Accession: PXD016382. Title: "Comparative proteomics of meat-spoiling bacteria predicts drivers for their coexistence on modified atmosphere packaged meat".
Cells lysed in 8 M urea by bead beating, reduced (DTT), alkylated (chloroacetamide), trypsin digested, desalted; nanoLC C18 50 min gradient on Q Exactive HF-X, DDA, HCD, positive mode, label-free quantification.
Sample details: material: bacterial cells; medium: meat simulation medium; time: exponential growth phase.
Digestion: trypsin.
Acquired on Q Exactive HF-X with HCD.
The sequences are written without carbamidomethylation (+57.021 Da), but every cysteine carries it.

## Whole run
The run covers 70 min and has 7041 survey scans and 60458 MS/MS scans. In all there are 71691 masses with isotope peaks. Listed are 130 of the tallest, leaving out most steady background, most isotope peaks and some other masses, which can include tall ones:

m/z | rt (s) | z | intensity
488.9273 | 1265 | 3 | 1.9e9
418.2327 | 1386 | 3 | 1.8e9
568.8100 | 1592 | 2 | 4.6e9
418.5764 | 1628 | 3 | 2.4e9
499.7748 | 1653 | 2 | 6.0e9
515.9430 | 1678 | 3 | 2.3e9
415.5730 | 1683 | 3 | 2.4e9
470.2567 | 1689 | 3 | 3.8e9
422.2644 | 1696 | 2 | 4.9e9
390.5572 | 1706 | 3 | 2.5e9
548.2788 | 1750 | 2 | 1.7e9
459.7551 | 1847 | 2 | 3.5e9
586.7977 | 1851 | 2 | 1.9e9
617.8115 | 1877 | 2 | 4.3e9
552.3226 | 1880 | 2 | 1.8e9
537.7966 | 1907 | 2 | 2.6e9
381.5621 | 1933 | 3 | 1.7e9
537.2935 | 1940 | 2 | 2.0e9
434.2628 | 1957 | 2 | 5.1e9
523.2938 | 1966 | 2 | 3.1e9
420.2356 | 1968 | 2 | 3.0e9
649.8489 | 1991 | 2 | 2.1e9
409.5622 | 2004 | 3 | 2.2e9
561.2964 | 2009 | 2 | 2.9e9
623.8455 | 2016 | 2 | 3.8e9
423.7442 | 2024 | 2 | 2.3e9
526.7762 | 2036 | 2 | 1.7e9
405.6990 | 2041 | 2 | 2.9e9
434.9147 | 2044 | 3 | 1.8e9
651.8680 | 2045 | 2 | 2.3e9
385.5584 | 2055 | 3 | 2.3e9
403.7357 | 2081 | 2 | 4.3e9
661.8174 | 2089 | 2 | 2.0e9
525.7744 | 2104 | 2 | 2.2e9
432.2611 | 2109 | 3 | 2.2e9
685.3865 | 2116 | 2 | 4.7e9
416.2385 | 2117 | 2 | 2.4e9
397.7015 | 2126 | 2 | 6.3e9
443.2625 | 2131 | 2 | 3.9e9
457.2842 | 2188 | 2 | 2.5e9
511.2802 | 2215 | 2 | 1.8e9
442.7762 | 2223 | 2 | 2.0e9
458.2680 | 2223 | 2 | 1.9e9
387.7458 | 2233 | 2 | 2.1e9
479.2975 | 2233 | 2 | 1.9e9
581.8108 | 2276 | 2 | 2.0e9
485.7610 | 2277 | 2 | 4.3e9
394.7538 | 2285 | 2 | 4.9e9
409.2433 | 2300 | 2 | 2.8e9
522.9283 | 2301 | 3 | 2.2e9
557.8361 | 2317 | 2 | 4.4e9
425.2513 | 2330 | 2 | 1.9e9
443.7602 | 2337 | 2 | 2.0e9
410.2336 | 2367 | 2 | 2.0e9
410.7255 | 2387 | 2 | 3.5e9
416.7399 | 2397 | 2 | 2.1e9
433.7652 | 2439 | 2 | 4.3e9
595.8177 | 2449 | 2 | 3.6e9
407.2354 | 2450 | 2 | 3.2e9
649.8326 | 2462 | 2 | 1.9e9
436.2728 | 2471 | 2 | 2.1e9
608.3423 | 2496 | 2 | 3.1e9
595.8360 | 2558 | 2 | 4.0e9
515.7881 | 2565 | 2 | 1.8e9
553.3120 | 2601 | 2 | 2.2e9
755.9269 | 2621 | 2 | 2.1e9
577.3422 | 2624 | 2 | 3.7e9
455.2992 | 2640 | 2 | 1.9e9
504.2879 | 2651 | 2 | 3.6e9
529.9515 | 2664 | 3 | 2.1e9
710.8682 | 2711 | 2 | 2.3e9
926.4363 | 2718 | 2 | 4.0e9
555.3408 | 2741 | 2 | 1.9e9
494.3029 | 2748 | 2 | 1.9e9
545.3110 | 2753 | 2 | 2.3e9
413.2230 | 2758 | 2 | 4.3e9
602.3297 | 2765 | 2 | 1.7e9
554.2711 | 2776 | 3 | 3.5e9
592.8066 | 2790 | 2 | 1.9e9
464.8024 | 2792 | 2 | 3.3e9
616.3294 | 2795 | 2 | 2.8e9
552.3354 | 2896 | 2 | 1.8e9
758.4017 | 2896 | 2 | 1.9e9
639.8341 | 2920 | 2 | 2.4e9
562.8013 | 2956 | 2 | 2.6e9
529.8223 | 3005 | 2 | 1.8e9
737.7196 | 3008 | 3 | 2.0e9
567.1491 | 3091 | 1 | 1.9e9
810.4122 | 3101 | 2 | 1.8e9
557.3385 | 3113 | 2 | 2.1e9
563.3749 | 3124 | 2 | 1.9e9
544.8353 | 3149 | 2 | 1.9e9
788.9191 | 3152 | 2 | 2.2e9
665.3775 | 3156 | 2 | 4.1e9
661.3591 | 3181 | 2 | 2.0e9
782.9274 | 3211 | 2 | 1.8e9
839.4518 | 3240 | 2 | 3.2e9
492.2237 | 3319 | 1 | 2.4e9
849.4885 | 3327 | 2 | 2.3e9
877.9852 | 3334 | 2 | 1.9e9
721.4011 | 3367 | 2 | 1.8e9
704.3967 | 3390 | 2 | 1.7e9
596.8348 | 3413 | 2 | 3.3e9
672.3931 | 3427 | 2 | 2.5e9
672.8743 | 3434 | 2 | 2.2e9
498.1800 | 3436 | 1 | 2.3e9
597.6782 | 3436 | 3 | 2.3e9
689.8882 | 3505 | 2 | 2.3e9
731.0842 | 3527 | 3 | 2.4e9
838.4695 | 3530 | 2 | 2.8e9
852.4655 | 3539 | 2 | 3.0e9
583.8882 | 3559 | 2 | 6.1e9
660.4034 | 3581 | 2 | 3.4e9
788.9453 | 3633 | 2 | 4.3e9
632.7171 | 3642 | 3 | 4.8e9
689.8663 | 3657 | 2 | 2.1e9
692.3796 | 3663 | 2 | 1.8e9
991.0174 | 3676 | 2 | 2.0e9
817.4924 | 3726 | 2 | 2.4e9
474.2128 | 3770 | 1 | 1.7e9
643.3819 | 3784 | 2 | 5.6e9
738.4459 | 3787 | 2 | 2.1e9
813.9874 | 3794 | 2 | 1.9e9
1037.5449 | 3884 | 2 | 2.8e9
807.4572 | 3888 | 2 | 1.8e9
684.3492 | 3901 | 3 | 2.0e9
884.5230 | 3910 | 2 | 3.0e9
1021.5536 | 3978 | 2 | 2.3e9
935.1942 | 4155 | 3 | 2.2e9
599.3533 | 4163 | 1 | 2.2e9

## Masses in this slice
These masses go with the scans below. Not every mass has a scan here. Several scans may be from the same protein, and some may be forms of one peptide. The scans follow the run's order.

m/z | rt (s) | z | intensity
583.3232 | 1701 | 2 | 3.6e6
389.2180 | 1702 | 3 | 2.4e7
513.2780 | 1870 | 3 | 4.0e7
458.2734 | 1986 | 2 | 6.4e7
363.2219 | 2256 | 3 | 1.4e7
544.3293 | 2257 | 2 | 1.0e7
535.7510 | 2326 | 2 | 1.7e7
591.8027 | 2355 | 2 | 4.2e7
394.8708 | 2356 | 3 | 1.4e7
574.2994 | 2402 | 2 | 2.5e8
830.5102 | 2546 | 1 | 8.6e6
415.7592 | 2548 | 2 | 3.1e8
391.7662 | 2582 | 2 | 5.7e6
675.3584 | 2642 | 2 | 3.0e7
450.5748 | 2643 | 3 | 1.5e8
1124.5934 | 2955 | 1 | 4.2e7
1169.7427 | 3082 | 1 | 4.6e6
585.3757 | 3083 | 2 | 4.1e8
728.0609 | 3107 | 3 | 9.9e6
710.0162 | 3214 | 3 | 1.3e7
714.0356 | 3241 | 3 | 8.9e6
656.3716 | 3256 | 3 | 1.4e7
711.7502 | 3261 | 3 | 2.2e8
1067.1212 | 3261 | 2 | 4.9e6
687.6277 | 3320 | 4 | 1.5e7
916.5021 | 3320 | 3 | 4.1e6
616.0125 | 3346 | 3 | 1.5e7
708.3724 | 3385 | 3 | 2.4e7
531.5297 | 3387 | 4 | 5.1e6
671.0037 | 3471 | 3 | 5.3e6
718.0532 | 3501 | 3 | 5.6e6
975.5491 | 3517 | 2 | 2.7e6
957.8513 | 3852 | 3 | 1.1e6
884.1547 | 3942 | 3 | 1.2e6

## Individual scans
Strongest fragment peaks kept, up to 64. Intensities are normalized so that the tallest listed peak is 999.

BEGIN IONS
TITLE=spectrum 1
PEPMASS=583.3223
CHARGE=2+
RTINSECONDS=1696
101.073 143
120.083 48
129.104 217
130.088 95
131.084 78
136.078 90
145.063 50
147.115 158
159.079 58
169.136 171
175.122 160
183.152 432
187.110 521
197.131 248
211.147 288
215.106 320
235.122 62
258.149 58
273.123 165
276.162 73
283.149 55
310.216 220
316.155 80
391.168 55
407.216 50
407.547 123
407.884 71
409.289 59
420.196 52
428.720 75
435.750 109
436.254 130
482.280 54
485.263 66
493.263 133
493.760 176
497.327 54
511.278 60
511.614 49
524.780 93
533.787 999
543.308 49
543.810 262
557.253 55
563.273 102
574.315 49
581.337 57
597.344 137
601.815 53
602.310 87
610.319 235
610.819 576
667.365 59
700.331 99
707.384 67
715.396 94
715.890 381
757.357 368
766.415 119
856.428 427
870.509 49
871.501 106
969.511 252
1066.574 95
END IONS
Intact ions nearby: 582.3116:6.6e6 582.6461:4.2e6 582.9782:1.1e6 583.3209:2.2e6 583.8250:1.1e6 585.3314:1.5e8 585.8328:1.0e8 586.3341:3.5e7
Best candidate: VPIVGHGTEEK
Estimated confidence: very strong
Interpreted peaks: 147.115 is y1; 276.162 is y2; 563.273 is y5; 700.331 is y6; 757.357 is y7; 856.428 is y8; 428.720 is y8^2; 969.511 is y9; 485.263 is y9^2; 1066.574 is y10; 533.787 is y10^2; 197.131 is b2; 310.216 is b3; 409.289 is b4; 129.104 is y1-18; 130.088 is y1-17; 258.149 is y2-18; 524.780 is y10-18^2; 169.136 is a2; 574.315 is p-18^2

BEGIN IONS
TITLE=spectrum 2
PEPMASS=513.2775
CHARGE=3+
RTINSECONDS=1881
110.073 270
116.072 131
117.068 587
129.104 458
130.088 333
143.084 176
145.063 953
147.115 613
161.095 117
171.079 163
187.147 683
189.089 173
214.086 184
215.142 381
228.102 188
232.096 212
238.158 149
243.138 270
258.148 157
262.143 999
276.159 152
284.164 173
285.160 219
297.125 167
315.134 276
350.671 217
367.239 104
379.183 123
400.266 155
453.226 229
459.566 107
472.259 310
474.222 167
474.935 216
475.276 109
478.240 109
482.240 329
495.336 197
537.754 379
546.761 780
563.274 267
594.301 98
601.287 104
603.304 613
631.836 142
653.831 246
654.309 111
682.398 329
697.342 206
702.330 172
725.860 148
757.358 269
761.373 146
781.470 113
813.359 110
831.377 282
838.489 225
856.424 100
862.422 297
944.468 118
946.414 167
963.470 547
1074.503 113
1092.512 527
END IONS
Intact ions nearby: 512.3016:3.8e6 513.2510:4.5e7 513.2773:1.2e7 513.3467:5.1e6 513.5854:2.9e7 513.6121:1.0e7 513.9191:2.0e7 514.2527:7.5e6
Compared with scan 1, the neutral mass is about 372.18 Da heavier. Shared peaks include that scan's y1, y2, y5, y7 and y8. Moved by the same mass: that scan's b3 to 682.398 (b6 here), b4 to 781.470 (b7 here).
Best candidate: DTRVPIVGHGTEEK
Estimated confidence: very strong
Interpreted peaks: 147.115 is y1; 276.159 is y2; 563.274 is y5; 350.671 is y6^2; 757.358 is y7; 379.183 is y7^2; 856.424 is y8; 474.935 is y13^3; 472.259 is b4; 285.160 is b5^2; 682.398 is b6; 781.470 is b7; 838.489 is b8; 631.836 is b12^2; 129.104 is y1-18; 130.088 is y1-17; 258.148 is y2-18; 189.089 is a2; 367.239 is int PIVG; 110.073 is immonium H
Further peaks fit a co-eluting peptide: SGSTIETTMRPDDK (3+, m/z 513.25): 145.063 is b2; 232.096 is b3; 262.143 is y2; 761.373 is y6; 862.422 is y7; 963.470 is y8; 1092.512 is y9

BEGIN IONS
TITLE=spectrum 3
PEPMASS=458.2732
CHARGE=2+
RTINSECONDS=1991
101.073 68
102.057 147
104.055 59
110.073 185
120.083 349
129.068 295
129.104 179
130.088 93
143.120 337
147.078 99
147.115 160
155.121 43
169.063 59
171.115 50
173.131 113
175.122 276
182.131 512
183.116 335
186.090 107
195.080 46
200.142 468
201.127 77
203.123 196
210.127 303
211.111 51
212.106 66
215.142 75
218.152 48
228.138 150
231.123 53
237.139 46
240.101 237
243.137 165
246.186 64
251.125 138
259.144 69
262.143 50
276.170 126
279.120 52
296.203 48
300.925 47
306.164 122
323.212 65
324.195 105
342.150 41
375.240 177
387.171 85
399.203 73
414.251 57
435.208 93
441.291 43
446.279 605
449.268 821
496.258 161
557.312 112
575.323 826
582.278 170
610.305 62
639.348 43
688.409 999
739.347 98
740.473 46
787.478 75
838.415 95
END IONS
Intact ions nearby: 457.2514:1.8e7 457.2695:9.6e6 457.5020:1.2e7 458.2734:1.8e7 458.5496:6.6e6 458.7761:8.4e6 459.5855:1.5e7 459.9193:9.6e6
Best candidate: QVIEAVTR
Estimated confidence: very strong
Interpreted peaks: 175.122 is y1; 276.170 is y2; 375.240 is y3; 446.279 is y4; 575.323 is y5; 688.409 is y6; 787.478 is y7; 228.138 is b2; 259.144 is y2-17; 557.312 is y5-18; 210.127 is b2-18; 211.111 is b2-17; 323.212 is b3-18; 324.195 is b3-17; 101.073 is a1; 200.142 is a2; 449.268 is p-18^2; 143.120 is int AV-28; 171.115 is int AV; 173.131 is int VT-28; 183.116 is int VT-18; 201.127 is int VT; 215.142 is int IE-28; 243.137 is int IE; 102.057 is immonium E

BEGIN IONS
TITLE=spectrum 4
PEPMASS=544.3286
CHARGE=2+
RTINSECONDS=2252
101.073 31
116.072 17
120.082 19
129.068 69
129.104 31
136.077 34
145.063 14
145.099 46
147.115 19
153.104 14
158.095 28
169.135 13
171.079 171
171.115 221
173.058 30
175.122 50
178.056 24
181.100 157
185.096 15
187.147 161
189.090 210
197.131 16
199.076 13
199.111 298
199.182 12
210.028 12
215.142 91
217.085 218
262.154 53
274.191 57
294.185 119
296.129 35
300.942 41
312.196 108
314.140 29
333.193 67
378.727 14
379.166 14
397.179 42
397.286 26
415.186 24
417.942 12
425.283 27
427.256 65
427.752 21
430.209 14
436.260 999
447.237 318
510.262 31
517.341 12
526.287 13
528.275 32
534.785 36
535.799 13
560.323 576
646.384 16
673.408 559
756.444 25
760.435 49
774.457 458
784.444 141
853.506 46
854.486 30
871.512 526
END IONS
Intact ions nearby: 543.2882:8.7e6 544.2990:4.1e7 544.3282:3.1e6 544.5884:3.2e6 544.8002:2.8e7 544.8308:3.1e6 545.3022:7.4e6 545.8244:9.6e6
Best candidate: TLINELKEK
Estimated confidence: strong
Interpreted peaks: 147.115 is y1; 517.341 is y4; 646.384 is y5; 760.435 is y6; 215.142 is b2; 129.104 is y1-18; 197.131 is b2-18; 187.147 is a2

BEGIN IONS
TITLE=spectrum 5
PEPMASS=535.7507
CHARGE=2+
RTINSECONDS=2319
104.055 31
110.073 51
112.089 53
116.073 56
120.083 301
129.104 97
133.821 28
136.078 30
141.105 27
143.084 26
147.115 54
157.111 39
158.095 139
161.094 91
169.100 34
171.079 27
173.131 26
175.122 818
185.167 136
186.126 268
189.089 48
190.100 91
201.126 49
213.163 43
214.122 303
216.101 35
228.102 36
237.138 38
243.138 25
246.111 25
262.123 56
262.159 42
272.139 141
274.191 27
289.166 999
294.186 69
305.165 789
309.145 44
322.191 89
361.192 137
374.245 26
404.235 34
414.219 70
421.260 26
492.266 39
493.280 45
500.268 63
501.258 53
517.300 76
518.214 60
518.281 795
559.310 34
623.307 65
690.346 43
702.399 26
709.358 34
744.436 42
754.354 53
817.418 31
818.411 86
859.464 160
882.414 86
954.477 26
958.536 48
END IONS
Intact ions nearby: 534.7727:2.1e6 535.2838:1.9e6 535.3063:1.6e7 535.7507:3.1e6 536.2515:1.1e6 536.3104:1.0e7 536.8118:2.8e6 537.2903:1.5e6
Best candidate: TSGAMMM[Oxidation]LGR
Estimated confidence: strong
Alternative assignments: TSGAMM[Oxidation]MLGR [very weak]
Same sequence; the site is what is uncertain.
Interpreted peaks for the first candidate: 175.122 is y1; 492.266 is y4; 623.307 is y5; 754.354 is y6; 882.414 is y8; 189.089 is b2; 246.111 is b3; 157.111 is y1-18; 158.095 is y1-17; 559.310 is y5-64; 818.411 is y8-64; 171.079 is b2-18; 228.102 is b3-18; 161.094 is a2; 104.055 is immonium M; 112.089 is immonium R-17

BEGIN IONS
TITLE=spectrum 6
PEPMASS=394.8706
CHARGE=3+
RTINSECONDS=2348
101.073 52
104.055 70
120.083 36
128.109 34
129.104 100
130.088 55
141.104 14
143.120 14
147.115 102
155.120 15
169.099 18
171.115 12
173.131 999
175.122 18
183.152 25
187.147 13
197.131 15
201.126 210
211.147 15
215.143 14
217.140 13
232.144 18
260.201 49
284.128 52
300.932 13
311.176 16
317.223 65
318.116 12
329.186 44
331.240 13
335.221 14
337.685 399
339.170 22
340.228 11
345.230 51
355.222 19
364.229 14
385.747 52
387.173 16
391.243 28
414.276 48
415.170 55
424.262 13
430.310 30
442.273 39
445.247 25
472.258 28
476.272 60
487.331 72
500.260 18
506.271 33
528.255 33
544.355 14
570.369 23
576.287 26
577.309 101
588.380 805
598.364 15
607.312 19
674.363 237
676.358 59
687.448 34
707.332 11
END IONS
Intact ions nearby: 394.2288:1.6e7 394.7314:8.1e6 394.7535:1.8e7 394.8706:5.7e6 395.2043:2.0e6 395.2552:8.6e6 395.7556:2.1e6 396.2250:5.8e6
Best candidate: KTSGAMMMLGR
Estimated confidence: strong
Interpreted peaks: 175.122 is y1; 232.144 is y2; 345.230 is y3; 476.272 is y4; 607.312 is y5; 445.247 is b5; 576.287 is b6; 707.332 is b7; 104.055 is immonium M
Further peaks fit a co-eluting peptide: IPADMLK (2+, m/z 394.23): 147.115 is y1; 211.147 is b2; 260.201 is y2; 391.243 is y3; 506.271 is y4; 528.255 is b5; 577.309 is y5; 674.363 is y6

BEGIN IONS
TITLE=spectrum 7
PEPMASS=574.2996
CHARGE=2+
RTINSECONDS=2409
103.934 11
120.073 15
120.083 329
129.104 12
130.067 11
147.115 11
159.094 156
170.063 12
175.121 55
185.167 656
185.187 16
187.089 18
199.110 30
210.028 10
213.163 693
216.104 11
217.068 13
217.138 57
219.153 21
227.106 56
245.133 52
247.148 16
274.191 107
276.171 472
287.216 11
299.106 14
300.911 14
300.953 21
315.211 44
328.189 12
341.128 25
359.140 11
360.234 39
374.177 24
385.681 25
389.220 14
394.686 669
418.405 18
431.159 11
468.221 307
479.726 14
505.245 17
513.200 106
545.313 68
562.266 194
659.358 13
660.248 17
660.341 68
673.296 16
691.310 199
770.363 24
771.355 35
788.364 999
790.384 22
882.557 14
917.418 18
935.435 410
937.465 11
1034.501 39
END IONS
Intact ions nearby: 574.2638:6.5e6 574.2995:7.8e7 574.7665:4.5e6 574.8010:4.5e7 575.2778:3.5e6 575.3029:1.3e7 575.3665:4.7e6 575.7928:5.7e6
Best candidate: IVFPEGNDTR
Estimated confidence: very strong
Interpreted peaks: 175.121 is y1; 276.171 is y2; 505.245 is y4; 562.266 is y5; 691.310 is y6; 788.364 is y7; 394.686 is y7^2; 935.435 is y8; 468.221 is y8^2; 1034.501 is y9; 213.163 is b2; 360.234 is b3; 374.177 is y3-17; 673.296 is y6-18; 385.681 is y7-18^2; 917.418 is y8-18; 185.167 is a2; 199.110 is int PE-28; 217.138 is int FP-28; 219.153 is int VF-28; 227.106 is int PE; 245.133 is int FP; 247.148 is int VF; 513.200 is int PEGND; 120.083 is immonium F
Further peaks fit a co-eluting peptide: GDWENGVDVR (2+, m/z 573.77): 274.191 is y2; 359.140 is b3; 389.220 is y3; 545.313 is y5; 659.358 is y6

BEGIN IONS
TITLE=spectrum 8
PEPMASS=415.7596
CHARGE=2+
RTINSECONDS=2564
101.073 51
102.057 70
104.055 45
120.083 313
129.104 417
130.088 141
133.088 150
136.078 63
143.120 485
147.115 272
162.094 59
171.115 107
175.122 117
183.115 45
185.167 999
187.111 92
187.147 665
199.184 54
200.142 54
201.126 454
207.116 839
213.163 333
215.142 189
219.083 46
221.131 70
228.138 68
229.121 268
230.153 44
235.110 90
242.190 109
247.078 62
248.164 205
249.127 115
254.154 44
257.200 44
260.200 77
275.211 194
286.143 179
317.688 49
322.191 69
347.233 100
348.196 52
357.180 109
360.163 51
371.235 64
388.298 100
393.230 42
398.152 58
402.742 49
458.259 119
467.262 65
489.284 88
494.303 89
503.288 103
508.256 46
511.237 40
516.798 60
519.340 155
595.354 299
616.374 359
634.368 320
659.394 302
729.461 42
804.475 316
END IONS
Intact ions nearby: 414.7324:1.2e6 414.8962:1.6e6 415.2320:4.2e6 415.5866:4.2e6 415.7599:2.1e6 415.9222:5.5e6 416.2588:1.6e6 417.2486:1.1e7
Compared with scan 4, the neutral mass is about 257.14 Da lighter. Shared peaks include scan 4's b2 and y1. Shifted by that mass: that scan's y4 to 260.200 (y2 here), y6 to 503.288 (y4 here).
Best candidate: TLINELK
Estimated confidence: very strong
Interpreted peaks: 147.115 is y1; 260.200 is y2; 503.288 is y4; 616.374 is y5; 729.461 is y6; 215.142 is b2; 129.104 is y1-18; 130.088 is y1-17; 242.190 is y2-18; 371.235 is y3-18; 187.147 is a2; 102.057 is immonium E

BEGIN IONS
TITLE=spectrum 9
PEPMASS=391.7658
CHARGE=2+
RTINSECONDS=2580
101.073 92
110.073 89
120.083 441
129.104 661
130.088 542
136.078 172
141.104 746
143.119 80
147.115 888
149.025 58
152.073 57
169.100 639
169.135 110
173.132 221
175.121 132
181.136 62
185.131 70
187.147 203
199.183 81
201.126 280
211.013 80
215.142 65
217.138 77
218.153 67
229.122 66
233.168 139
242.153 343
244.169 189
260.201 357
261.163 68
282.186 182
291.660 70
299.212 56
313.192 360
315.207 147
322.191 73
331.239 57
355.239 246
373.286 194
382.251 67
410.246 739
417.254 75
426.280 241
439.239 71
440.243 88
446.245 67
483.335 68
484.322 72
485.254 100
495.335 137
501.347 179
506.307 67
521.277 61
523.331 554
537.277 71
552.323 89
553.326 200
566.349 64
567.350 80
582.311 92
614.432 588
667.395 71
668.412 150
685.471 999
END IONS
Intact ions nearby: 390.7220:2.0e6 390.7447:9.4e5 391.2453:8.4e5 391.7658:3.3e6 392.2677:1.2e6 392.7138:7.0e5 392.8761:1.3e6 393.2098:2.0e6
Best candidate: PALQIIK
Estimated confidence: very strong
Interpreted peaks: 147.115 is y1; 260.201 is y2; 373.286 is y3; 501.347 is y4; 614.432 is y5; 685.471 is y6; 169.100 is b2; 282.186 is b3; 410.246 is b4; 523.331 is b5; 129.104 is y1-18; 130.088 is y1-17; 483.335 is y4-18; 484.322 is y4-17; 506.307 is b5-17; 141.104 is a2; 382.251 is a4; 495.335 is a5; 185.131 is int AL; 242.153 is int LQ; 313.192 is int ALQ; 355.239 is int LQI; 426.280 is int ALQI; 101.073 is immonium Q

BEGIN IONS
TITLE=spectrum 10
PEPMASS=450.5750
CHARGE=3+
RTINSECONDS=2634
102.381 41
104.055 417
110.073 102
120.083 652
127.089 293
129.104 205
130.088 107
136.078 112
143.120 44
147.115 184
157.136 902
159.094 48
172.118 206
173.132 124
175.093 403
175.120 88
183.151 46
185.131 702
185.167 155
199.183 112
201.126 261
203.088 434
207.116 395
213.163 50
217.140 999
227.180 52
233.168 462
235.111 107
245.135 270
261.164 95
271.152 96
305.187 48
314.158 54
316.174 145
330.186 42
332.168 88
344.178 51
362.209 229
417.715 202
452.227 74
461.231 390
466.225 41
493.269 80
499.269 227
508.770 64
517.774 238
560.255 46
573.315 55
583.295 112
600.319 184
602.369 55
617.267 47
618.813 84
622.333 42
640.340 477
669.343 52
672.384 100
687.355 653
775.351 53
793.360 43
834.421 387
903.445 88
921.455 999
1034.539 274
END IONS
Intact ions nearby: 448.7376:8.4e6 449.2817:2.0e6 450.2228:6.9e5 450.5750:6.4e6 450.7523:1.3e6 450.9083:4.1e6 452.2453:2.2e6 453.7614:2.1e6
Best candidate: IAMLSFSTHGSAK
Estimated confidence: very strong
Interpreted peaks: 147.115 is y1; 305.187 is y3; 362.209 is y4; 499.269 is y5; 600.319 is y6; 687.355 is y7; 344.178 is y7^2; 834.421 is y8; 417.715 is y8^2; 921.455 is y9; 461.231 is y9^2; 1034.539 is y10; 517.774 is y10^2; 583.295 is y11^2; 618.813 is y12^2; 185.131 is b2; 316.174 is b3; 129.104 is y1-18; 130.088 is y1-17; 201.126 is y2-17; 669.343 is y7-18; 903.445 is y9-18; 452.227 is y9-18^2; 508.770 is y10-18^2; 157.136 is a2; 175.093 is int AM-28; 203.088 is int AM; 207.116 is int SF-28; 217.140 is int ML-28; 235.111 is int SF; 245.135 is int ML; 314.158 is int MLS-18; 332.168 is int MLS; 104.055 is immonium M; 110.073 is immonium H; 120.083 is immonium F

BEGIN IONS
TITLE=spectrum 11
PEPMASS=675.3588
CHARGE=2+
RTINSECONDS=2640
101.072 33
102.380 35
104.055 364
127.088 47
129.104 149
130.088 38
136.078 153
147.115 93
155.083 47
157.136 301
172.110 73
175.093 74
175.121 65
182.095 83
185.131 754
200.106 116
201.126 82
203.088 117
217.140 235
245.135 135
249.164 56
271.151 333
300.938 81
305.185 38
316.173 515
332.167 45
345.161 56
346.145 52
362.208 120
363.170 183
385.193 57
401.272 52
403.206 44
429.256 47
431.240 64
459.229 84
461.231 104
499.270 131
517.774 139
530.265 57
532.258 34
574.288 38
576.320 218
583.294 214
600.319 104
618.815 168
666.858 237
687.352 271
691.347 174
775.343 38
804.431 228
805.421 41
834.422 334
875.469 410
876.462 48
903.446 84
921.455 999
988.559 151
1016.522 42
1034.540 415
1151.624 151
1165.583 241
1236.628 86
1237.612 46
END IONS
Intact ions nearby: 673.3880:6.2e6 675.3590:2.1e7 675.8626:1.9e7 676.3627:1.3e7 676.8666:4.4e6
Same neutral mass as scan 10, in a different charge state and at about the same time. The peaks in common include scan 10's y7, y8, y9, y9^2, y10, y10^2, y11^2 and y12^2.
Best candidate: IAMLSFSTHGSAK
Estimated confidence: very strong
Interpreted peaks: 147.115 is y1; 305.185 is y3; 362.208 is y4; 499.270 is y5; 600.319 is y6; 687.352 is y7; 834.422 is y8; 921.455 is y9; 461.231 is y9^2; 1034.540 is y10; 517.774 is y10^2; 1165.583 is y11; 583.294 is y11^2; 1236.628 is y12; 618.815 is y12^2; 185.131 is b2; 316.173 is b3; 429.256 is b4; 129.104 is y1-18; 130.088 is y1-17; 201.126 is y2-17; 903.446 is y9-18; 1016.522 is y10-18; 574.288 is y11-18^2; 157.136 is a2; 175.093 is int AM-28; 203.088 is int AM; 217.140 is int ML-28; 245.135 is int ML; 332.167 is int MLS; 403.206 is int AMLS; 104.055 is immonium M
Further peaks fit a co-eluting peptide: QAYIALDGTGVSR (2+, m/z 675.86): 175.121 is y1; 200.106 is b2; 363.170 is b3; 576.320 is y6; 691.347 is y7; 804.431 is y8; 875.469 is y9; 988.559 is y10; 1151.624 is y11

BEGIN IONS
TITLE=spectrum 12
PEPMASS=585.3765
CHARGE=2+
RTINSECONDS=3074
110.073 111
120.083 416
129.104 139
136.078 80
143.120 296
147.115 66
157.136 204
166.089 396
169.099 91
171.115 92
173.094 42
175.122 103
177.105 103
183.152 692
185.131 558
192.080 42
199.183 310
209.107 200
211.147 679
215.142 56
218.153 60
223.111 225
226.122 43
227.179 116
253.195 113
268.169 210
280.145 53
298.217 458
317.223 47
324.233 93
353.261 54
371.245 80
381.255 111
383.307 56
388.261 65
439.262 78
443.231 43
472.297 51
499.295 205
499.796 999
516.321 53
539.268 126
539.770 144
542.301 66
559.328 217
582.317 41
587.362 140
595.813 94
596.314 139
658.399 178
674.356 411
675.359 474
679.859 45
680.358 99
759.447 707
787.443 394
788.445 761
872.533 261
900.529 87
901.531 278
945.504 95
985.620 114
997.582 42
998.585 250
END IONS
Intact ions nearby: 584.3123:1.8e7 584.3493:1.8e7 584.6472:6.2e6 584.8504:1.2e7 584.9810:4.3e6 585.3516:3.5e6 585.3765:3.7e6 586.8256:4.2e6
Best candidate: LALITAAQAVAK
Estimated confidence: very strong
Interpreted peaks: 147.115 is y1; 218.153 is y2; 317.223 is y3; 388.261 is y4; 516.321 is y5; 587.362 is y6; 658.399 is y7; 759.447 is y8; 872.533 is y9; 985.620 is y10; 185.131 is b2; 298.217 is b3; 129.104 is y1-18; 499.295 is y5-17; 157.136 is a2
Further peaks fit a co-eluting peptide: GLPLIDSTPVR (2+, m/z 584.35): 171.115 is b2; 175.122 is y1; 268.169 is b3; 371.245 is y3; 381.255 is b4; 472.297 is y4; 559.328 is y5; 674.356 is y6; 787.443 is y7; 900.529 is y8; 997.582 is y9

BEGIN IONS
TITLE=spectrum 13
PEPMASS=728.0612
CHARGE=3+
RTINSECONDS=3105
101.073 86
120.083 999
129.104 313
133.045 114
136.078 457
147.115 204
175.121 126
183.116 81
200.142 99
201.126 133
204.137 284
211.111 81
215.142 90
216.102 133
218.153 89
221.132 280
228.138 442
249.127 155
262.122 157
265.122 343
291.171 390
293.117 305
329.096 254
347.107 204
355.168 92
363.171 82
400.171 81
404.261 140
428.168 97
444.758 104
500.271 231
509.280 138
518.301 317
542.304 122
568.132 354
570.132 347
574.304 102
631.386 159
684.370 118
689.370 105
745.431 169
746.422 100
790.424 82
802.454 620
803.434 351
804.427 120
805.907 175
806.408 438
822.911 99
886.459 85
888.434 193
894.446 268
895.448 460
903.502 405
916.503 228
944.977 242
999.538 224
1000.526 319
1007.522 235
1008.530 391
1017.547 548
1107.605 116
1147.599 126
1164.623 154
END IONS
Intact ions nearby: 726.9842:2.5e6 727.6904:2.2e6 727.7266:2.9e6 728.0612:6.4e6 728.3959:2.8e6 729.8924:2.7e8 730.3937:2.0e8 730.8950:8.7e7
Best candidate: LNFKQDGITFNTGNINLSGK as its M+1 isotope
Estimated confidence: very strong
Interpreted peaks: 147.115 is y1; 204.137 is y2; 291.171 is y3; 404.261 is y4; 518.301 is y5; 631.386 is y6; 745.431 is y7; 802.454 is y8; 903.502 is y9; 228.138 is b2; 916.503 is b8; 1017.547 is b9; 509.280 is b9^2; 1164.623 is b10; 129.104 is y1-18; 211.111 is b2-17; 999.538 is b9-18; 1000.526 is b9-17; 500.271 is b9-18^2; 1147.599 is b10-17; 574.304 is b10-17^2; 200.142 is a2; 183.116 is int LS-18; 201.126 is int LS; 215.142 is int IT; 216.102 is int NT; 221.132 is int TF-28; 249.127 is int TF; 262.122 is int NF; 363.171 is int TFN; 101.073 is immonium Q; 120.083 is immonium F

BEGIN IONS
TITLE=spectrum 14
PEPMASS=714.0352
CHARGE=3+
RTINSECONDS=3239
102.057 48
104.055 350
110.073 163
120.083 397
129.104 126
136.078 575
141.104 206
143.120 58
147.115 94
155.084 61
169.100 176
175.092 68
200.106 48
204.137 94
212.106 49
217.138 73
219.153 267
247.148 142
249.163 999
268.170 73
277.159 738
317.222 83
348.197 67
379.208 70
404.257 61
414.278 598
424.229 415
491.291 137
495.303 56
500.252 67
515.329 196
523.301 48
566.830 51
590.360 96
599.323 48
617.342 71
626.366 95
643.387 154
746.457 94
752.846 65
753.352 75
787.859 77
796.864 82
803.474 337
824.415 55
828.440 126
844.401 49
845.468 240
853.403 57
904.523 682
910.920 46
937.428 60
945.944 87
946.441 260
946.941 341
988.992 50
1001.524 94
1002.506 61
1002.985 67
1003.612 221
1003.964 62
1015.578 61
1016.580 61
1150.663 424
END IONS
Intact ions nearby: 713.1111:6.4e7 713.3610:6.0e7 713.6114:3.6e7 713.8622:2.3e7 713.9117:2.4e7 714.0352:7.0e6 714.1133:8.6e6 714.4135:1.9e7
Best candidate: KM[Oxidation]LLDPNYFGTMLVHTDK as its M+1 isotope
Estimated confidence: weak
Interpreted peaks: 147.115 is y1; 500.252 is y4; 599.323 is y5; 1001.524 is y9; 617.342 is b5; 828.440 is b7; 129.104 is y1-18; 348.197 is y6-17^2; 104.055 is immonium M; 110.073 is immonium H; 120.083 is immonium F; 136.078 is immonium Y

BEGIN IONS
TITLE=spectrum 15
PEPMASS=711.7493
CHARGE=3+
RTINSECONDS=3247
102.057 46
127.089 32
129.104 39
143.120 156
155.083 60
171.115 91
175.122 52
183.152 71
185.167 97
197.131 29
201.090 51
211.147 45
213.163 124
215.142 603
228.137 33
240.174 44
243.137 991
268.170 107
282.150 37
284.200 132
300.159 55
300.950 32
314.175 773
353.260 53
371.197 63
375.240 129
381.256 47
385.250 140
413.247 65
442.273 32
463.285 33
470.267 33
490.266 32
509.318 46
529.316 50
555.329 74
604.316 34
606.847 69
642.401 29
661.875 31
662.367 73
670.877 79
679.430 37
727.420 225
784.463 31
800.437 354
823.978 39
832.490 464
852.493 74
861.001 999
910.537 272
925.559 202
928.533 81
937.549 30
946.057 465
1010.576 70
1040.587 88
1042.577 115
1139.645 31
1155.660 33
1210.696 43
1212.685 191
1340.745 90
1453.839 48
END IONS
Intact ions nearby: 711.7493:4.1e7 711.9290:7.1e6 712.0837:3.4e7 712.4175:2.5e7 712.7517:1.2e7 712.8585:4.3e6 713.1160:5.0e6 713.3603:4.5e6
Best candidate: LEAVGPILQGLNKPVNDLSR
Estimated confidence: very strong
Interpreted peaks: 175.122 is y1; 375.240 is y3; 490.266 is y4; 604.316 is y5; 800.437 is y7; 928.533 is y8; 1042.577 is y9; 1155.660 is y10; 1212.685 is y11; 606.847 is y11^2; 1340.745 is y12; 670.877 is y12^2; 1453.839 is y13; 727.420 is y13^2; 832.490 is y15^2; 861.001 is y16^2; 910.537 is y17^2; 946.057 is y18^2; 1010.576 is y19^2; 243.137 is b2; 314.175 is b3; 413.247 is b4; 470.267 is b5; 661.875 is y12-18^2; 662.367 is y12-17^2; 823.978 is y15-17^2; 852.493 is y16-17^2; 937.549 is y18-17^2; 215.142 is a2; 385.250 is a4; 442.273 is a5; 127.089 is int GP-28; 143.120 is int AV-28; 155.083 is int GP; 171.115 is int AV; 183.152 is int PI-28; 197.131 is int PV; 201.090 is int EA; 211.147 is int PI; 228.137 is int LN; 268.170 is int GPI; 282.150 is int EAV-18; 300.159 is int EAV; 381.256 is int GPIL; 509.318 is int PILQG; 102.057 is immonium E

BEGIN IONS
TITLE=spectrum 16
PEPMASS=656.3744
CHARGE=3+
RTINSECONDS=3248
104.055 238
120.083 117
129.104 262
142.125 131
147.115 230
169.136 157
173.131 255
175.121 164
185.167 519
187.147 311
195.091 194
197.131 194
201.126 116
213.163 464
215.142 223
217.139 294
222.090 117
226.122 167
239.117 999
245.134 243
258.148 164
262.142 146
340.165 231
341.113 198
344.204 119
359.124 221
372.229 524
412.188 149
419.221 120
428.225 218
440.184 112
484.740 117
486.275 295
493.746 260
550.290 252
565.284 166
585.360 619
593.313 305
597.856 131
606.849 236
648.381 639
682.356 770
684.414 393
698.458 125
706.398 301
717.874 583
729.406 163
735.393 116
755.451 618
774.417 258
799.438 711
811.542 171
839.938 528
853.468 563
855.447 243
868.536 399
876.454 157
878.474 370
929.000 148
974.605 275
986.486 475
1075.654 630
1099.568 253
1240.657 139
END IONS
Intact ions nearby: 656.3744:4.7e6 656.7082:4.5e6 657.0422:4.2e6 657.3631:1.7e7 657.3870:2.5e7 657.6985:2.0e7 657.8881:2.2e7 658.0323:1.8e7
Best candidate: QRPGLSDTMILAVVNPQK
Estimated confidence: strong
Interpreted peaks: 147.115 is y1; 372.229 is y3; 486.275 is y4; 684.414 is y6; 755.451 is y7; 868.536 is y8; 855.447 is b8; 428.225 is b8^2; 986.486 is b9; 493.746 is b9^2; 1099.568 is b10; 550.290 is b10^2; 129.104 is y1-18; 258.148 is y2-17; 419.221 is b8-18^2; 484.740 is b9-18^2; 340.165 is int NPQ; 104.055 is immonium M

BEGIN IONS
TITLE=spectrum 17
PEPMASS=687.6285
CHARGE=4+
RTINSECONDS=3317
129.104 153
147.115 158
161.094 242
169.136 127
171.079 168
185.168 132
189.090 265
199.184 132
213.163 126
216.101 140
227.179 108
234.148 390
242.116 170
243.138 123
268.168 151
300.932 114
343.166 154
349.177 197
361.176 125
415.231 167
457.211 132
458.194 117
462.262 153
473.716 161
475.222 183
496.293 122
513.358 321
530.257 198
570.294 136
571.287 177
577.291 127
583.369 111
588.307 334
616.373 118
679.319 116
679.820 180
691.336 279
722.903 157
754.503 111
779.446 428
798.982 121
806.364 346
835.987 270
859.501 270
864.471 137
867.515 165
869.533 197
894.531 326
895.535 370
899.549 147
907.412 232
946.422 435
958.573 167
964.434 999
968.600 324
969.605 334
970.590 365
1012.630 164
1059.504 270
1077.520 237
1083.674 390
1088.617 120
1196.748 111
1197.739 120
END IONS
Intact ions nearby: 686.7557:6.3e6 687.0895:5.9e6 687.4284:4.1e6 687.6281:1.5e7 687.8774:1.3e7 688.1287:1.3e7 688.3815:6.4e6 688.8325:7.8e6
Best candidate: TSATNIADKKPFAVLLLGTDNDLDSK
Estimated confidence: very strong
Interpreted peaks: 147.115 is y1; 234.148 is y2; 349.177 is y3; 462.262 is y4; 577.291 is y5; 691.336 is y6; 806.364 is y7; 907.412 is y8; 964.434 is y9; 1077.520 is y10; 189.090 is b2; 361.176 is b4; 475.222 is b5; 588.307 is b6; 722.903 is b14^2; 779.446 is b15^2; 835.987 is b16^2; 129.104 is y1-18; 946.422 is y9-18; 473.716 is y9-18^2; 1059.504 is y10-18; 530.257 is y10-18^2; 171.079 is b2-18; 242.116 is b3-18; 343.166 is b4-18; 457.211 is b5-18; 458.194 is b5-17; 570.294 is b6-18; 161.094 is a2; 199.184 is int LL-28; 216.101 is int TN; 227.179 is int LL
Further peaks fit a co-eluting peptide: LVIHGFLNPVVDQLPIKR (3+, m/z 686.76): 213.163 is b2; 513.358 is y4; 754.503 is y6; 869.533 is y7; 894.531 is b8; 968.600 is y8

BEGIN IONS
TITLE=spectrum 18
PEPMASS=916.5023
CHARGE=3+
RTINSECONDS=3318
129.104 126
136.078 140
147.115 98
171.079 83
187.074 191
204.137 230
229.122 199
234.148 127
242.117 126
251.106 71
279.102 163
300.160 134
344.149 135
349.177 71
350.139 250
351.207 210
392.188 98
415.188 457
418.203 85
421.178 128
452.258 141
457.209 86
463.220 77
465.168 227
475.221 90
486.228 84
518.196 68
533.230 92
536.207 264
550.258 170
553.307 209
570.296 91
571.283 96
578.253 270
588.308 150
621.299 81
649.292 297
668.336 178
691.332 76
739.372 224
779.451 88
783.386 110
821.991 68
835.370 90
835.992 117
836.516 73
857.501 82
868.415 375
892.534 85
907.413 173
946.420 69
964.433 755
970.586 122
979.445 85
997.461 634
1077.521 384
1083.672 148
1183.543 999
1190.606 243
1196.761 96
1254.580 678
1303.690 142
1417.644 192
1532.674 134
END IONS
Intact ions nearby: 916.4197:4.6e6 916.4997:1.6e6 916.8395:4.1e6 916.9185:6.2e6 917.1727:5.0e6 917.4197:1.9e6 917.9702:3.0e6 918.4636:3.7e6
The same neutral mass as scan 17, at another charge and at about the same time. Shared peaks include scan 17's b16^2, y1, y2, y3, y6, y8, y9 and y10.
Best candidate: TSATNIADKKPFAVLLLGTDNDLDSK
Estimated confidence: strong
Interpreted peaks: 147.115 is y1; 234.148 is y2; 349.177 is y3; 691.332 is y6; 907.413 is y8; 964.433 is y9; 1077.521 is y10; 1190.606 is y11; 1303.690 is y12; 475.221 is b5; 588.308 is b6; 779.451 is b15^2; 835.992 is b16^2; 892.534 is b17^2; 129.104 is y1-18; 946.420 is y9-18; 171.079 is b2-18; 242.117 is b3-18; 457.209 is b5-18; 570.296 is b6-18; 571.283 is b6-17; 344.149 is int DLD
Further peaks fit a co-eluting peptide: ADIDYAWEEADTTFGK (2+, m/z 916.42): 187.074 is b2; 204.137 is y2; 300.160 is b3; 351.207 is y3; 415.188 is b4; 452.258 is y4; 553.307 is y5; 578.253 is b5; 649.292 is b6; 668.336 is y6; 739.372 is y7; 835.370 is b7; 868.415 is y8; 997.461 is y9; 1183.543 is y10; 1254.580 is y11; 1417.644 is y12; 1532.674 is y13

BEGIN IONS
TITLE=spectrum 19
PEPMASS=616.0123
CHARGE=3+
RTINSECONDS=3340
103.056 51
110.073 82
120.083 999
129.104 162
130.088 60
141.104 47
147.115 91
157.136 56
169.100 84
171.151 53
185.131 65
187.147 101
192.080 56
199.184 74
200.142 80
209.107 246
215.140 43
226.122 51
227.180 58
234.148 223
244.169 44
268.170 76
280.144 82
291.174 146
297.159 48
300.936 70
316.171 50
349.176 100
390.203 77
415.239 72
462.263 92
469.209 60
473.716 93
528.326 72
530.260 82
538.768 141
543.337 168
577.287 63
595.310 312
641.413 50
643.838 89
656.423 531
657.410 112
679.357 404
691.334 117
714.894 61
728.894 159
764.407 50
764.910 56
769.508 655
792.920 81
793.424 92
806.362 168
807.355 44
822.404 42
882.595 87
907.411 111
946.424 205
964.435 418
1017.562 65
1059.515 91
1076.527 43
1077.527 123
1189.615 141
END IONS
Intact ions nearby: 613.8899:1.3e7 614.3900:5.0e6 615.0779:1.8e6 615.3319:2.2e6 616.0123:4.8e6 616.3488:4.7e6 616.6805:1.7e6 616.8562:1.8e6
Compared with scan 17, the neutral mass is about 901.47 Da lighter. Shared peaks include scan 17's y3, y4, y5, y6, y7, y8, y9 and y10.
Best candidate: KPFAVLLLGTDNDLDSK
Estimated confidence: very strong
Interpreted peaks: 147.115 is y1; 234.148 is y2; 349.176 is y3; 462.263 is y4; 577.287 is y5; 691.334 is y6; 806.362 is y7; 907.411 is y8; 964.435 is y9; 1077.527 is y10; 543.337 is b5; 656.423 is b6; 769.508 is b7; 882.595 is b8; 129.104 is y1-18; 130.088 is y1-17; 280.144 is y5-18^2; 946.424 is y9-18; 473.716 is y9-18^2; 1059.515 is y10-18; 530.260 is y10-18^2; 643.838 is y12-17^2; 728.894 is y14-17^2; 199.184 is int LL-28; 227.180 is int LL; 316.171 is int PFA; 415.239 is int PFAV; 528.326 is int PFAVL; 641.413 is int PFAVLL; 120.083 is immonium F

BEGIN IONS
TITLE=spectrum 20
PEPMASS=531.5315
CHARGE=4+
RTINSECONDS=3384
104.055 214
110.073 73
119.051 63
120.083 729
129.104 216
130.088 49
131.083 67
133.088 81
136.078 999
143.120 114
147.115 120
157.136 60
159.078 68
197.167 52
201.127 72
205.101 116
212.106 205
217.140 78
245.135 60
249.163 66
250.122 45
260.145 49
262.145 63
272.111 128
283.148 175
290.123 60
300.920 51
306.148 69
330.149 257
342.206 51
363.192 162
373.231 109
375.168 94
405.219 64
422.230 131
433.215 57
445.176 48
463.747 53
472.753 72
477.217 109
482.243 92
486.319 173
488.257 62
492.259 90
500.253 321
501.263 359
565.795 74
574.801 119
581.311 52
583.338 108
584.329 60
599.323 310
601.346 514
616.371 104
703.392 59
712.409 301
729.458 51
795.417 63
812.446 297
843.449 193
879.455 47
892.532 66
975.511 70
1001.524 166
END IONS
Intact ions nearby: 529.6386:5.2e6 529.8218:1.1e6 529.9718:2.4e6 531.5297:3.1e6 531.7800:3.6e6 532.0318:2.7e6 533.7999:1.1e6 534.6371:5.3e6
Best candidate: KMLLDPNYFGTMLVHTDK
Estimated confidence: very strong
Interpreted peaks: 147.115 is y1; 262.145 is y2; 363.192 is y3; 500.253 is y4; 599.323 is y5; 712.409 is y6; 843.449 is y7; 422.230 is y7^2; 472.753 is y8^2; 1001.524 is y9; 501.263 is y9^2; 574.801 is y10^2; 260.145 is b2; 373.231 is b3; 486.319 is b4; 601.346 is b5; 812.446 is b7; 975.511 is b8; 488.257 is b8^2; 129.104 is y1-18; 130.088 is y1-17; 482.243 is y4-18; 581.311 is y5-18; 463.747 is y8-18^2; 492.259 is y9-18^2; 565.795 is y10-18^2; 583.338 is b5-18; 795.417 is b7-17; 131.083 is int GT-28; 159.078 is int GT; 205.101 is int FG; 212.106 is int PN; 217.140 is int ML-28; 245.135 is int ML; 272.111 is int GTM-18; 290.123 is int GTM; 306.148 is int FGT; 342.206 is int LLD; 375.168 is int PNY; 104.055 is immonium M; 110.073 is immonium H; 120.083 is immonium F; 136.078 is immonium Y

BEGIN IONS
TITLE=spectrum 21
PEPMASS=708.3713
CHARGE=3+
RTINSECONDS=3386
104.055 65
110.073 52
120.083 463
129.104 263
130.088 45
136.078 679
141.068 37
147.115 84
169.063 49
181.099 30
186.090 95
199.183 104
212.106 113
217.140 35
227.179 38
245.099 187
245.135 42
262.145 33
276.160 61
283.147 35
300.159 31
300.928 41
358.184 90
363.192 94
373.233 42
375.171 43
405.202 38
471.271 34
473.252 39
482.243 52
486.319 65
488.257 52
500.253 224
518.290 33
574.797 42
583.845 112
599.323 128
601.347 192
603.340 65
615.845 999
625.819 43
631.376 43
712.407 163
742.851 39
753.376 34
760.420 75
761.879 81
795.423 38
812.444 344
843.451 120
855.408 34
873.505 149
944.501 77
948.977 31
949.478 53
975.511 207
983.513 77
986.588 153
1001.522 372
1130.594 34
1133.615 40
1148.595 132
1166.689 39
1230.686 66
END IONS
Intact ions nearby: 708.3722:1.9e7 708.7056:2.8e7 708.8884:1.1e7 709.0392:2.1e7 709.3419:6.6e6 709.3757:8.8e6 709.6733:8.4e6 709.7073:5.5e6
Same neutral mass as scan 20, in a different charge state and at about the same time. The peaks in common include that scan's y2, y3, y4, y5, y6, y7, y9 and y10^2.
Best candidate: KMLLDPNYFGTMLVHTDK
Estimated confidence: very strong
Interpreted peaks: 147.115 is y1; 262.145 is y2; 363.192 is y3; 500.253 is y4; 599.323 is y5; 712.407 is y6; 843.451 is y7; 944.501 is y8; 1001.522 is y9; 1148.595 is y10; 574.797 is y10^2; 761.879 is y13^2; 373.233 is b3; 486.319 is b4; 601.347 is b5; 812.444 is b7; 975.511 is b8; 488.257 is b8^2; 129.104 is y1-18; 130.088 is y1-17; 482.243 is y4-18; 983.513 is y9-18; 1130.594 is y10-18; 753.376 is y13-17^2; 795.423 is b7-17; 199.183 is int LL-28; 212.106 is int PN; 217.140 is int ML-28; 227.179 is int LL; 245.135 is int ML; 375.171 is int PNY; 473.252 is int MLLD; 104.055 is immonium M; 110.073 is immonium H; 120.083 is immonium F; 136.078 is immonium Y
Further peaks fit a co-eluting peptide: ANPM[Oxidation]IIELLEEK (2+, m/z 708.39): 186.090 is b2; 276.160 is y2; 405.202 is y3; 518.290 is y4; 631.376 is y5; 760.420 is y6; 873.505 is y7; 986.588 is y8; 1230.686 is y10

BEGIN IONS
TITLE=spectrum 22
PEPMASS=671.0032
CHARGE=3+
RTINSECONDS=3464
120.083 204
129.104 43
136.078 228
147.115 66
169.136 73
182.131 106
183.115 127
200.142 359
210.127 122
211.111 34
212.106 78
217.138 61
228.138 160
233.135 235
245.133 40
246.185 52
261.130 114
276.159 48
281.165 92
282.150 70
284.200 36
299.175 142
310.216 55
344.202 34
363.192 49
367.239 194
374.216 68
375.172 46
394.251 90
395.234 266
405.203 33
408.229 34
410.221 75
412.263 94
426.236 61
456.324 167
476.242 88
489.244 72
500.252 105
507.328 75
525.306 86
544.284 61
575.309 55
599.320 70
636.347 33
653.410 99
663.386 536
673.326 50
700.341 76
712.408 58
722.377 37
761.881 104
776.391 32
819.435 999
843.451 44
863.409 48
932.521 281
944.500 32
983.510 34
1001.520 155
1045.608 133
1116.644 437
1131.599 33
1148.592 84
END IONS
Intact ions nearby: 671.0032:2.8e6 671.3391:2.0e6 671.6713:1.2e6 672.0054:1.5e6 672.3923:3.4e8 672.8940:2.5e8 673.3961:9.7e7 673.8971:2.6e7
Compared with scan 21, the neutral mass is about 112.10 Da lighter. Recurring here: that scan's y4, y5, y6, y7, y8, y9, y10 and y13^2. Shifted by that mass: that scan's b3 to 261.130 (b2 here), b4 to 374.216 (b3 here), b5 to 489.244 (b4 here), b7 to 700.341 (b6 here), b8 to 863.409 (b7 here).
Best candidate: M[Oxidation]LLDPNYFGTMLVHTDK
Estimated confidence: very strong
Interpreted peaks: 147.115 is y1; 363.192 is y3; 500.252 is y4; 599.320 is y5; 712.408 is y6; 843.451 is y7; 944.500 is y8; 1001.520 is y9; 1148.592 is y10; 761.881 is y13^2; 261.130 is b2; 374.216 is b3; 489.244 is b4; 700.341 is b6; 863.409 is b7; 129.104 is y1-18; 983.510 is y9-18; 310.216 is b3-64; 636.347 is b6-64; 233.135 is a2; 344.202 is int MLV; 375.172 is int PNY; 120.083 is immonium F; 136.078 is immonium Y

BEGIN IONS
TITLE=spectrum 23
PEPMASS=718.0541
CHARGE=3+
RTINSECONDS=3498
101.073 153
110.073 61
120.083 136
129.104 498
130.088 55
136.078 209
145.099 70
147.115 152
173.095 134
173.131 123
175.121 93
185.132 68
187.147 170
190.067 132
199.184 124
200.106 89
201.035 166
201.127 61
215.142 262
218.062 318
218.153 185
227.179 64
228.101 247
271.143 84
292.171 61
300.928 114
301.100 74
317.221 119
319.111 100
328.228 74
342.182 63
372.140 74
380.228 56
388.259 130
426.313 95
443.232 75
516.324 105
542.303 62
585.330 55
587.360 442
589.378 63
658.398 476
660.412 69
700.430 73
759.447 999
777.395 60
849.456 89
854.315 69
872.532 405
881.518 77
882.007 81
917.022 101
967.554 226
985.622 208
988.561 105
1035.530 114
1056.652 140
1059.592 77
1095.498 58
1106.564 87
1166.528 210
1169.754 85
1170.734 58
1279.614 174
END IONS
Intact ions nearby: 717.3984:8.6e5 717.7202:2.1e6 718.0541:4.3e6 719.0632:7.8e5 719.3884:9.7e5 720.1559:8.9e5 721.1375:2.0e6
Best candidate: GCTADDAYKLALITAAQAVAK as its M+1 isotope
Estimated confidence: very strong
Interpreted peaks: 147.115 is y1; 218.153 is y2; 317.221 is y3; 388.259 is y4; 516.324 is y5; 587.360 is y6; 658.398 is y7; 759.447 is y8; 380.228 is y8^2; 872.532 is y9; 985.622 is y10; 1056.652 is y11; 1169.754 is y12; 917.022 is y18^2; 967.554 is y19^2; 218.062 is b2; 319.111 is b3; 854.315 is b8; 1095.498 is b10; 1166.528 is b11; 1279.614 is b12; 129.104 is y1-18; 130.088 is y1-17; 201.127 is y2-17; 301.100 is b3-18; 372.140 is b4-18; 190.067 is a2; 145.099 is int TA-28; 173.095 is int TA; 185.132 is int LA; 187.147 is int IT-28; 199.184 is int LI-28; 200.106 is int AQ; 215.142 is int IT; 227.179 is int LI; 271.143 is int AAQ; 292.171 is int YK; 328.228 is int LIT; 342.182 is int AAQA; 426.313 is int KLAL; 101.073 is immonium Q; 136.078 is immonium Y

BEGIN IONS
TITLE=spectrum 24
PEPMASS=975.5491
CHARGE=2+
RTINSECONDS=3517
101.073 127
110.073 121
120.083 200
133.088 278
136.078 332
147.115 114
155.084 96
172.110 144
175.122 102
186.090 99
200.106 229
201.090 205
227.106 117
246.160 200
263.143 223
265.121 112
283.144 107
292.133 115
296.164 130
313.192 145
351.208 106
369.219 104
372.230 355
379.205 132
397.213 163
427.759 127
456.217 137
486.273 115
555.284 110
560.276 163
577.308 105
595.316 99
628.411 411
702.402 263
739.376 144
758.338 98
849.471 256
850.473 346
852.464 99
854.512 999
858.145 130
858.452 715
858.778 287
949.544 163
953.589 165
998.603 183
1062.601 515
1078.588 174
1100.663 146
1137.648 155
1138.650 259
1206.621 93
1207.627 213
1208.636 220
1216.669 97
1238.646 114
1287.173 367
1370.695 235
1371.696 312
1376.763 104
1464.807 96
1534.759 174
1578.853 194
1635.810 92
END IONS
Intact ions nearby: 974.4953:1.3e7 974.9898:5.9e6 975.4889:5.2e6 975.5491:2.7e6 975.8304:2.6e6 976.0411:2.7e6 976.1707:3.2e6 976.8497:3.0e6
Compared with scan 16, this peptide measures about 17.02 Da lighter. Recurring here: scan 16's y1, y3 and y4.
Best candidate: [Gln->pyro-Glu]-QRPGLSDTMILAVVNPQK
Estimated confidence: weak
Interpreted peaks: 147.115 is y1; 372.230 is y3; 486.273 is y4; 1464.807 is b14; 1578.853 is b15; 101.073 is immonium Q

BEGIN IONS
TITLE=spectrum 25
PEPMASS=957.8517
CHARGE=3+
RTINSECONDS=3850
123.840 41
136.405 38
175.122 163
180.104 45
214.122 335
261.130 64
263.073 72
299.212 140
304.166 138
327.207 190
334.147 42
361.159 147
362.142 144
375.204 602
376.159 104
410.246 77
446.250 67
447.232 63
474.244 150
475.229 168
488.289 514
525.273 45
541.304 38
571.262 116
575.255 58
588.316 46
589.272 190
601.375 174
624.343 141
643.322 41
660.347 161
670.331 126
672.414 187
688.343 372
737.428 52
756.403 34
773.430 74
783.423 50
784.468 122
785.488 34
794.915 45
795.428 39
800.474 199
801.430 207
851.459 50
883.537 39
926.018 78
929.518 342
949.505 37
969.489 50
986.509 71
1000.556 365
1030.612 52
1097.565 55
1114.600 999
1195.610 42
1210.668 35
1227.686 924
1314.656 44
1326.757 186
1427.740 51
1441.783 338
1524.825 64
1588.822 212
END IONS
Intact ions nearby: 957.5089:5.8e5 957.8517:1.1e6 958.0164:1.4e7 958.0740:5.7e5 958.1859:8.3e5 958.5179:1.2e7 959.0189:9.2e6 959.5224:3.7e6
Best candidate: EARPDLIVDGEIQFDAAFVPEVAQLK as its M+1 isotope
Estimated confidence: weak
Interpreted peaks: 784.468 is y7; 883.537 is y8; 1030.612 is y9; 1195.610 is b11; 525.273 is b10-17^2

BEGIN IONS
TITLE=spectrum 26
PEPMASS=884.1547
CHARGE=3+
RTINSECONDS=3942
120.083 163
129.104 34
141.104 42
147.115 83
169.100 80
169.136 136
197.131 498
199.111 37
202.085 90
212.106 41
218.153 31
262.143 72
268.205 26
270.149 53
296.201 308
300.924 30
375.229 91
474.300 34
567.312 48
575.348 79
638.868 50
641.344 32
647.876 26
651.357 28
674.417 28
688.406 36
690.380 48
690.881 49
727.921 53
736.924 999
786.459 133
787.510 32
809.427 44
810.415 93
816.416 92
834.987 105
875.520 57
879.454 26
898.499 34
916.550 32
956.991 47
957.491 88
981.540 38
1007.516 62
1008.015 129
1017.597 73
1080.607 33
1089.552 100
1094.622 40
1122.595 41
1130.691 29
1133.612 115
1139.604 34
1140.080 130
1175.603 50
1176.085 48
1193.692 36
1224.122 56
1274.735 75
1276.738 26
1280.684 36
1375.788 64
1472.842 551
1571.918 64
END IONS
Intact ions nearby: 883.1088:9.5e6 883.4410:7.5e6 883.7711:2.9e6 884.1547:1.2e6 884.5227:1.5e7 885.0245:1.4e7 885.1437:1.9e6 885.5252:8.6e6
Best candidate: APDSPLLGNASVFVFPNLSAGNIGYK as its M+2 isotope
Estimated confidence: moderate
Interpreted peaks: 147.115 is y1; 651.357 is y6; 809.427 is y8; 1133.612 is y11; 567.312 is y11^2; 1280.684 is y12; 690.380 is y13^2; 169.100 is b2; 1122.595 is b12; 129.104 is y1-18; 141.104 is a2; 120.083 is immonium F; 690.881 is y13^2+i

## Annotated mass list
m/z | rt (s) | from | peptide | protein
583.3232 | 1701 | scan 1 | VPIVGHGTEEK | LytR family transcriptional regulator (A0A1D2L3G1)
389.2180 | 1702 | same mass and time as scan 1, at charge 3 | VPIVGHGTEEK | LytR family transcriptional regulator (A0A1D2L3G1)
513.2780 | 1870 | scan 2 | DTRVPIVGHGTEEK | LytR family transcriptional regulator (A0A1D2L3G1)
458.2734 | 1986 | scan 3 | QVIEAVTR | LytR family transcriptional regulator (A0A1D2L3G1)
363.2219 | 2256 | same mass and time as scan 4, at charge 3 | TLINELKEK | pta
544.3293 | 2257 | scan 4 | TLINELKEK | pta
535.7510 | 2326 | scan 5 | TSGAMMM[Oxidation]LGR (site uncertain) | pta
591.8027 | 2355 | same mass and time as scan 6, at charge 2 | KTSGAMMMLGR | pta
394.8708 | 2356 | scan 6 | KTSGAMMMLGR | pta
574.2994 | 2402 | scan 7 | IVFPEGNDTR | pta
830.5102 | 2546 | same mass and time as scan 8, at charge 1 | TLINELK | pta
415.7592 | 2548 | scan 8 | TLINELK | pta
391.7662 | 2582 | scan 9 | PALQIIK | pta
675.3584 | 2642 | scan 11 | IAMLSFSTHGSAK | pta
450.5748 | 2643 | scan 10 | IAMLSFSTHGSAK | pta
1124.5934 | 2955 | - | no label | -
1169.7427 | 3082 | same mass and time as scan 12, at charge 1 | LALITAAQAVAK | pta
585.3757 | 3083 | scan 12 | LALITAAQAVAK | pta
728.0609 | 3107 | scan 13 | LNFKQDGITFNTGNINLSGK as its M+1 isotope | LytR family transcriptional regulator (A0A1D2L3G1)
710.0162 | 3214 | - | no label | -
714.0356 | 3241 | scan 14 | KM[Oxidation]LLDPNYFGTMLVHTDK as its M+1 isotope (uncertain) | pta, if the peptide is right
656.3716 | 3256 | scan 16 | QRPGLSDTMILAVVNPQK | LytR family transcriptional regulator (A0A1D2L3G1)
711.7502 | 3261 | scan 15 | LEAVGPILQGLNKPVNDLSR | pta
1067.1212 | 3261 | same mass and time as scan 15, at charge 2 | LEAVGPILQGLNKPVNDLSR | pta
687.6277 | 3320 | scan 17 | TSATNIADKKPFAVLLLGTDNDLDSK | LytR family transcriptional regulator (A0A1D2L3G1)
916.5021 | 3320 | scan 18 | TSATNIADKKPFAVLLLGTDNDLDSK | LytR family transcriptional regulator (A0A1D2L3G1)
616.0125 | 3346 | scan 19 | KPFAVLLLGTDNDLDSK | LytR family transcriptional regulator (A0A1D2L3G1)
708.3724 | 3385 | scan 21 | KMLLDPNYFGTMLVHTDK | pta
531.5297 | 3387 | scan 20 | KMLLDPNYFGTMLVHTDK | pta
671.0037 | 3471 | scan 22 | M[Oxidation]LLDPNYFGTMLVHTDK | pta
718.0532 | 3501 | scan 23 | GCTADDAYKLALITAAQAVAK as its M+1 isotope | pta
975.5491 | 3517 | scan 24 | [Gln->pyro-Glu]-QRPGLSDTMILAVVNPQK (uncertain) | LytR family transcriptional regulator (A0A1D2L3G1), if the peptide is right
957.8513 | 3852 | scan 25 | EARPDLIVDGEIQFDAAFVPEVAQLK as its M+1 isotope (uncertain) | pta, if the peptide is right
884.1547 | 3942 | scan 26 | APDSPLLGNASVFVFPNLSAGNIGYK as its M+2 isotope (uncertain) | pta, if the peptide is right

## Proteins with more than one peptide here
- Scans 1, 2, 3, 13, 16, 17, 18 and 19: 7 peptides of LytR family transcriptional regulator (CNY62_05840, A0A1D2L3G1). These scans cover residues 56-81, 84-101, 112-125, 177-196 and 221-228 of its 318 residues. Scan 24 may belong here too.
- Scans 4, 5, 6, 7, 8, 9, 10, 11, 12, 15, 20, 21, 22 and 23: 12 peptides of Phosphate acetyltransferase (pta, A0A1D2L2U4). These scans cover residues 3-11, 19-28, 100-117, 135-141, 148-158, 198-210 and 285-325 of its 325 residues. Scans 14, 25 and 26 may belong here too.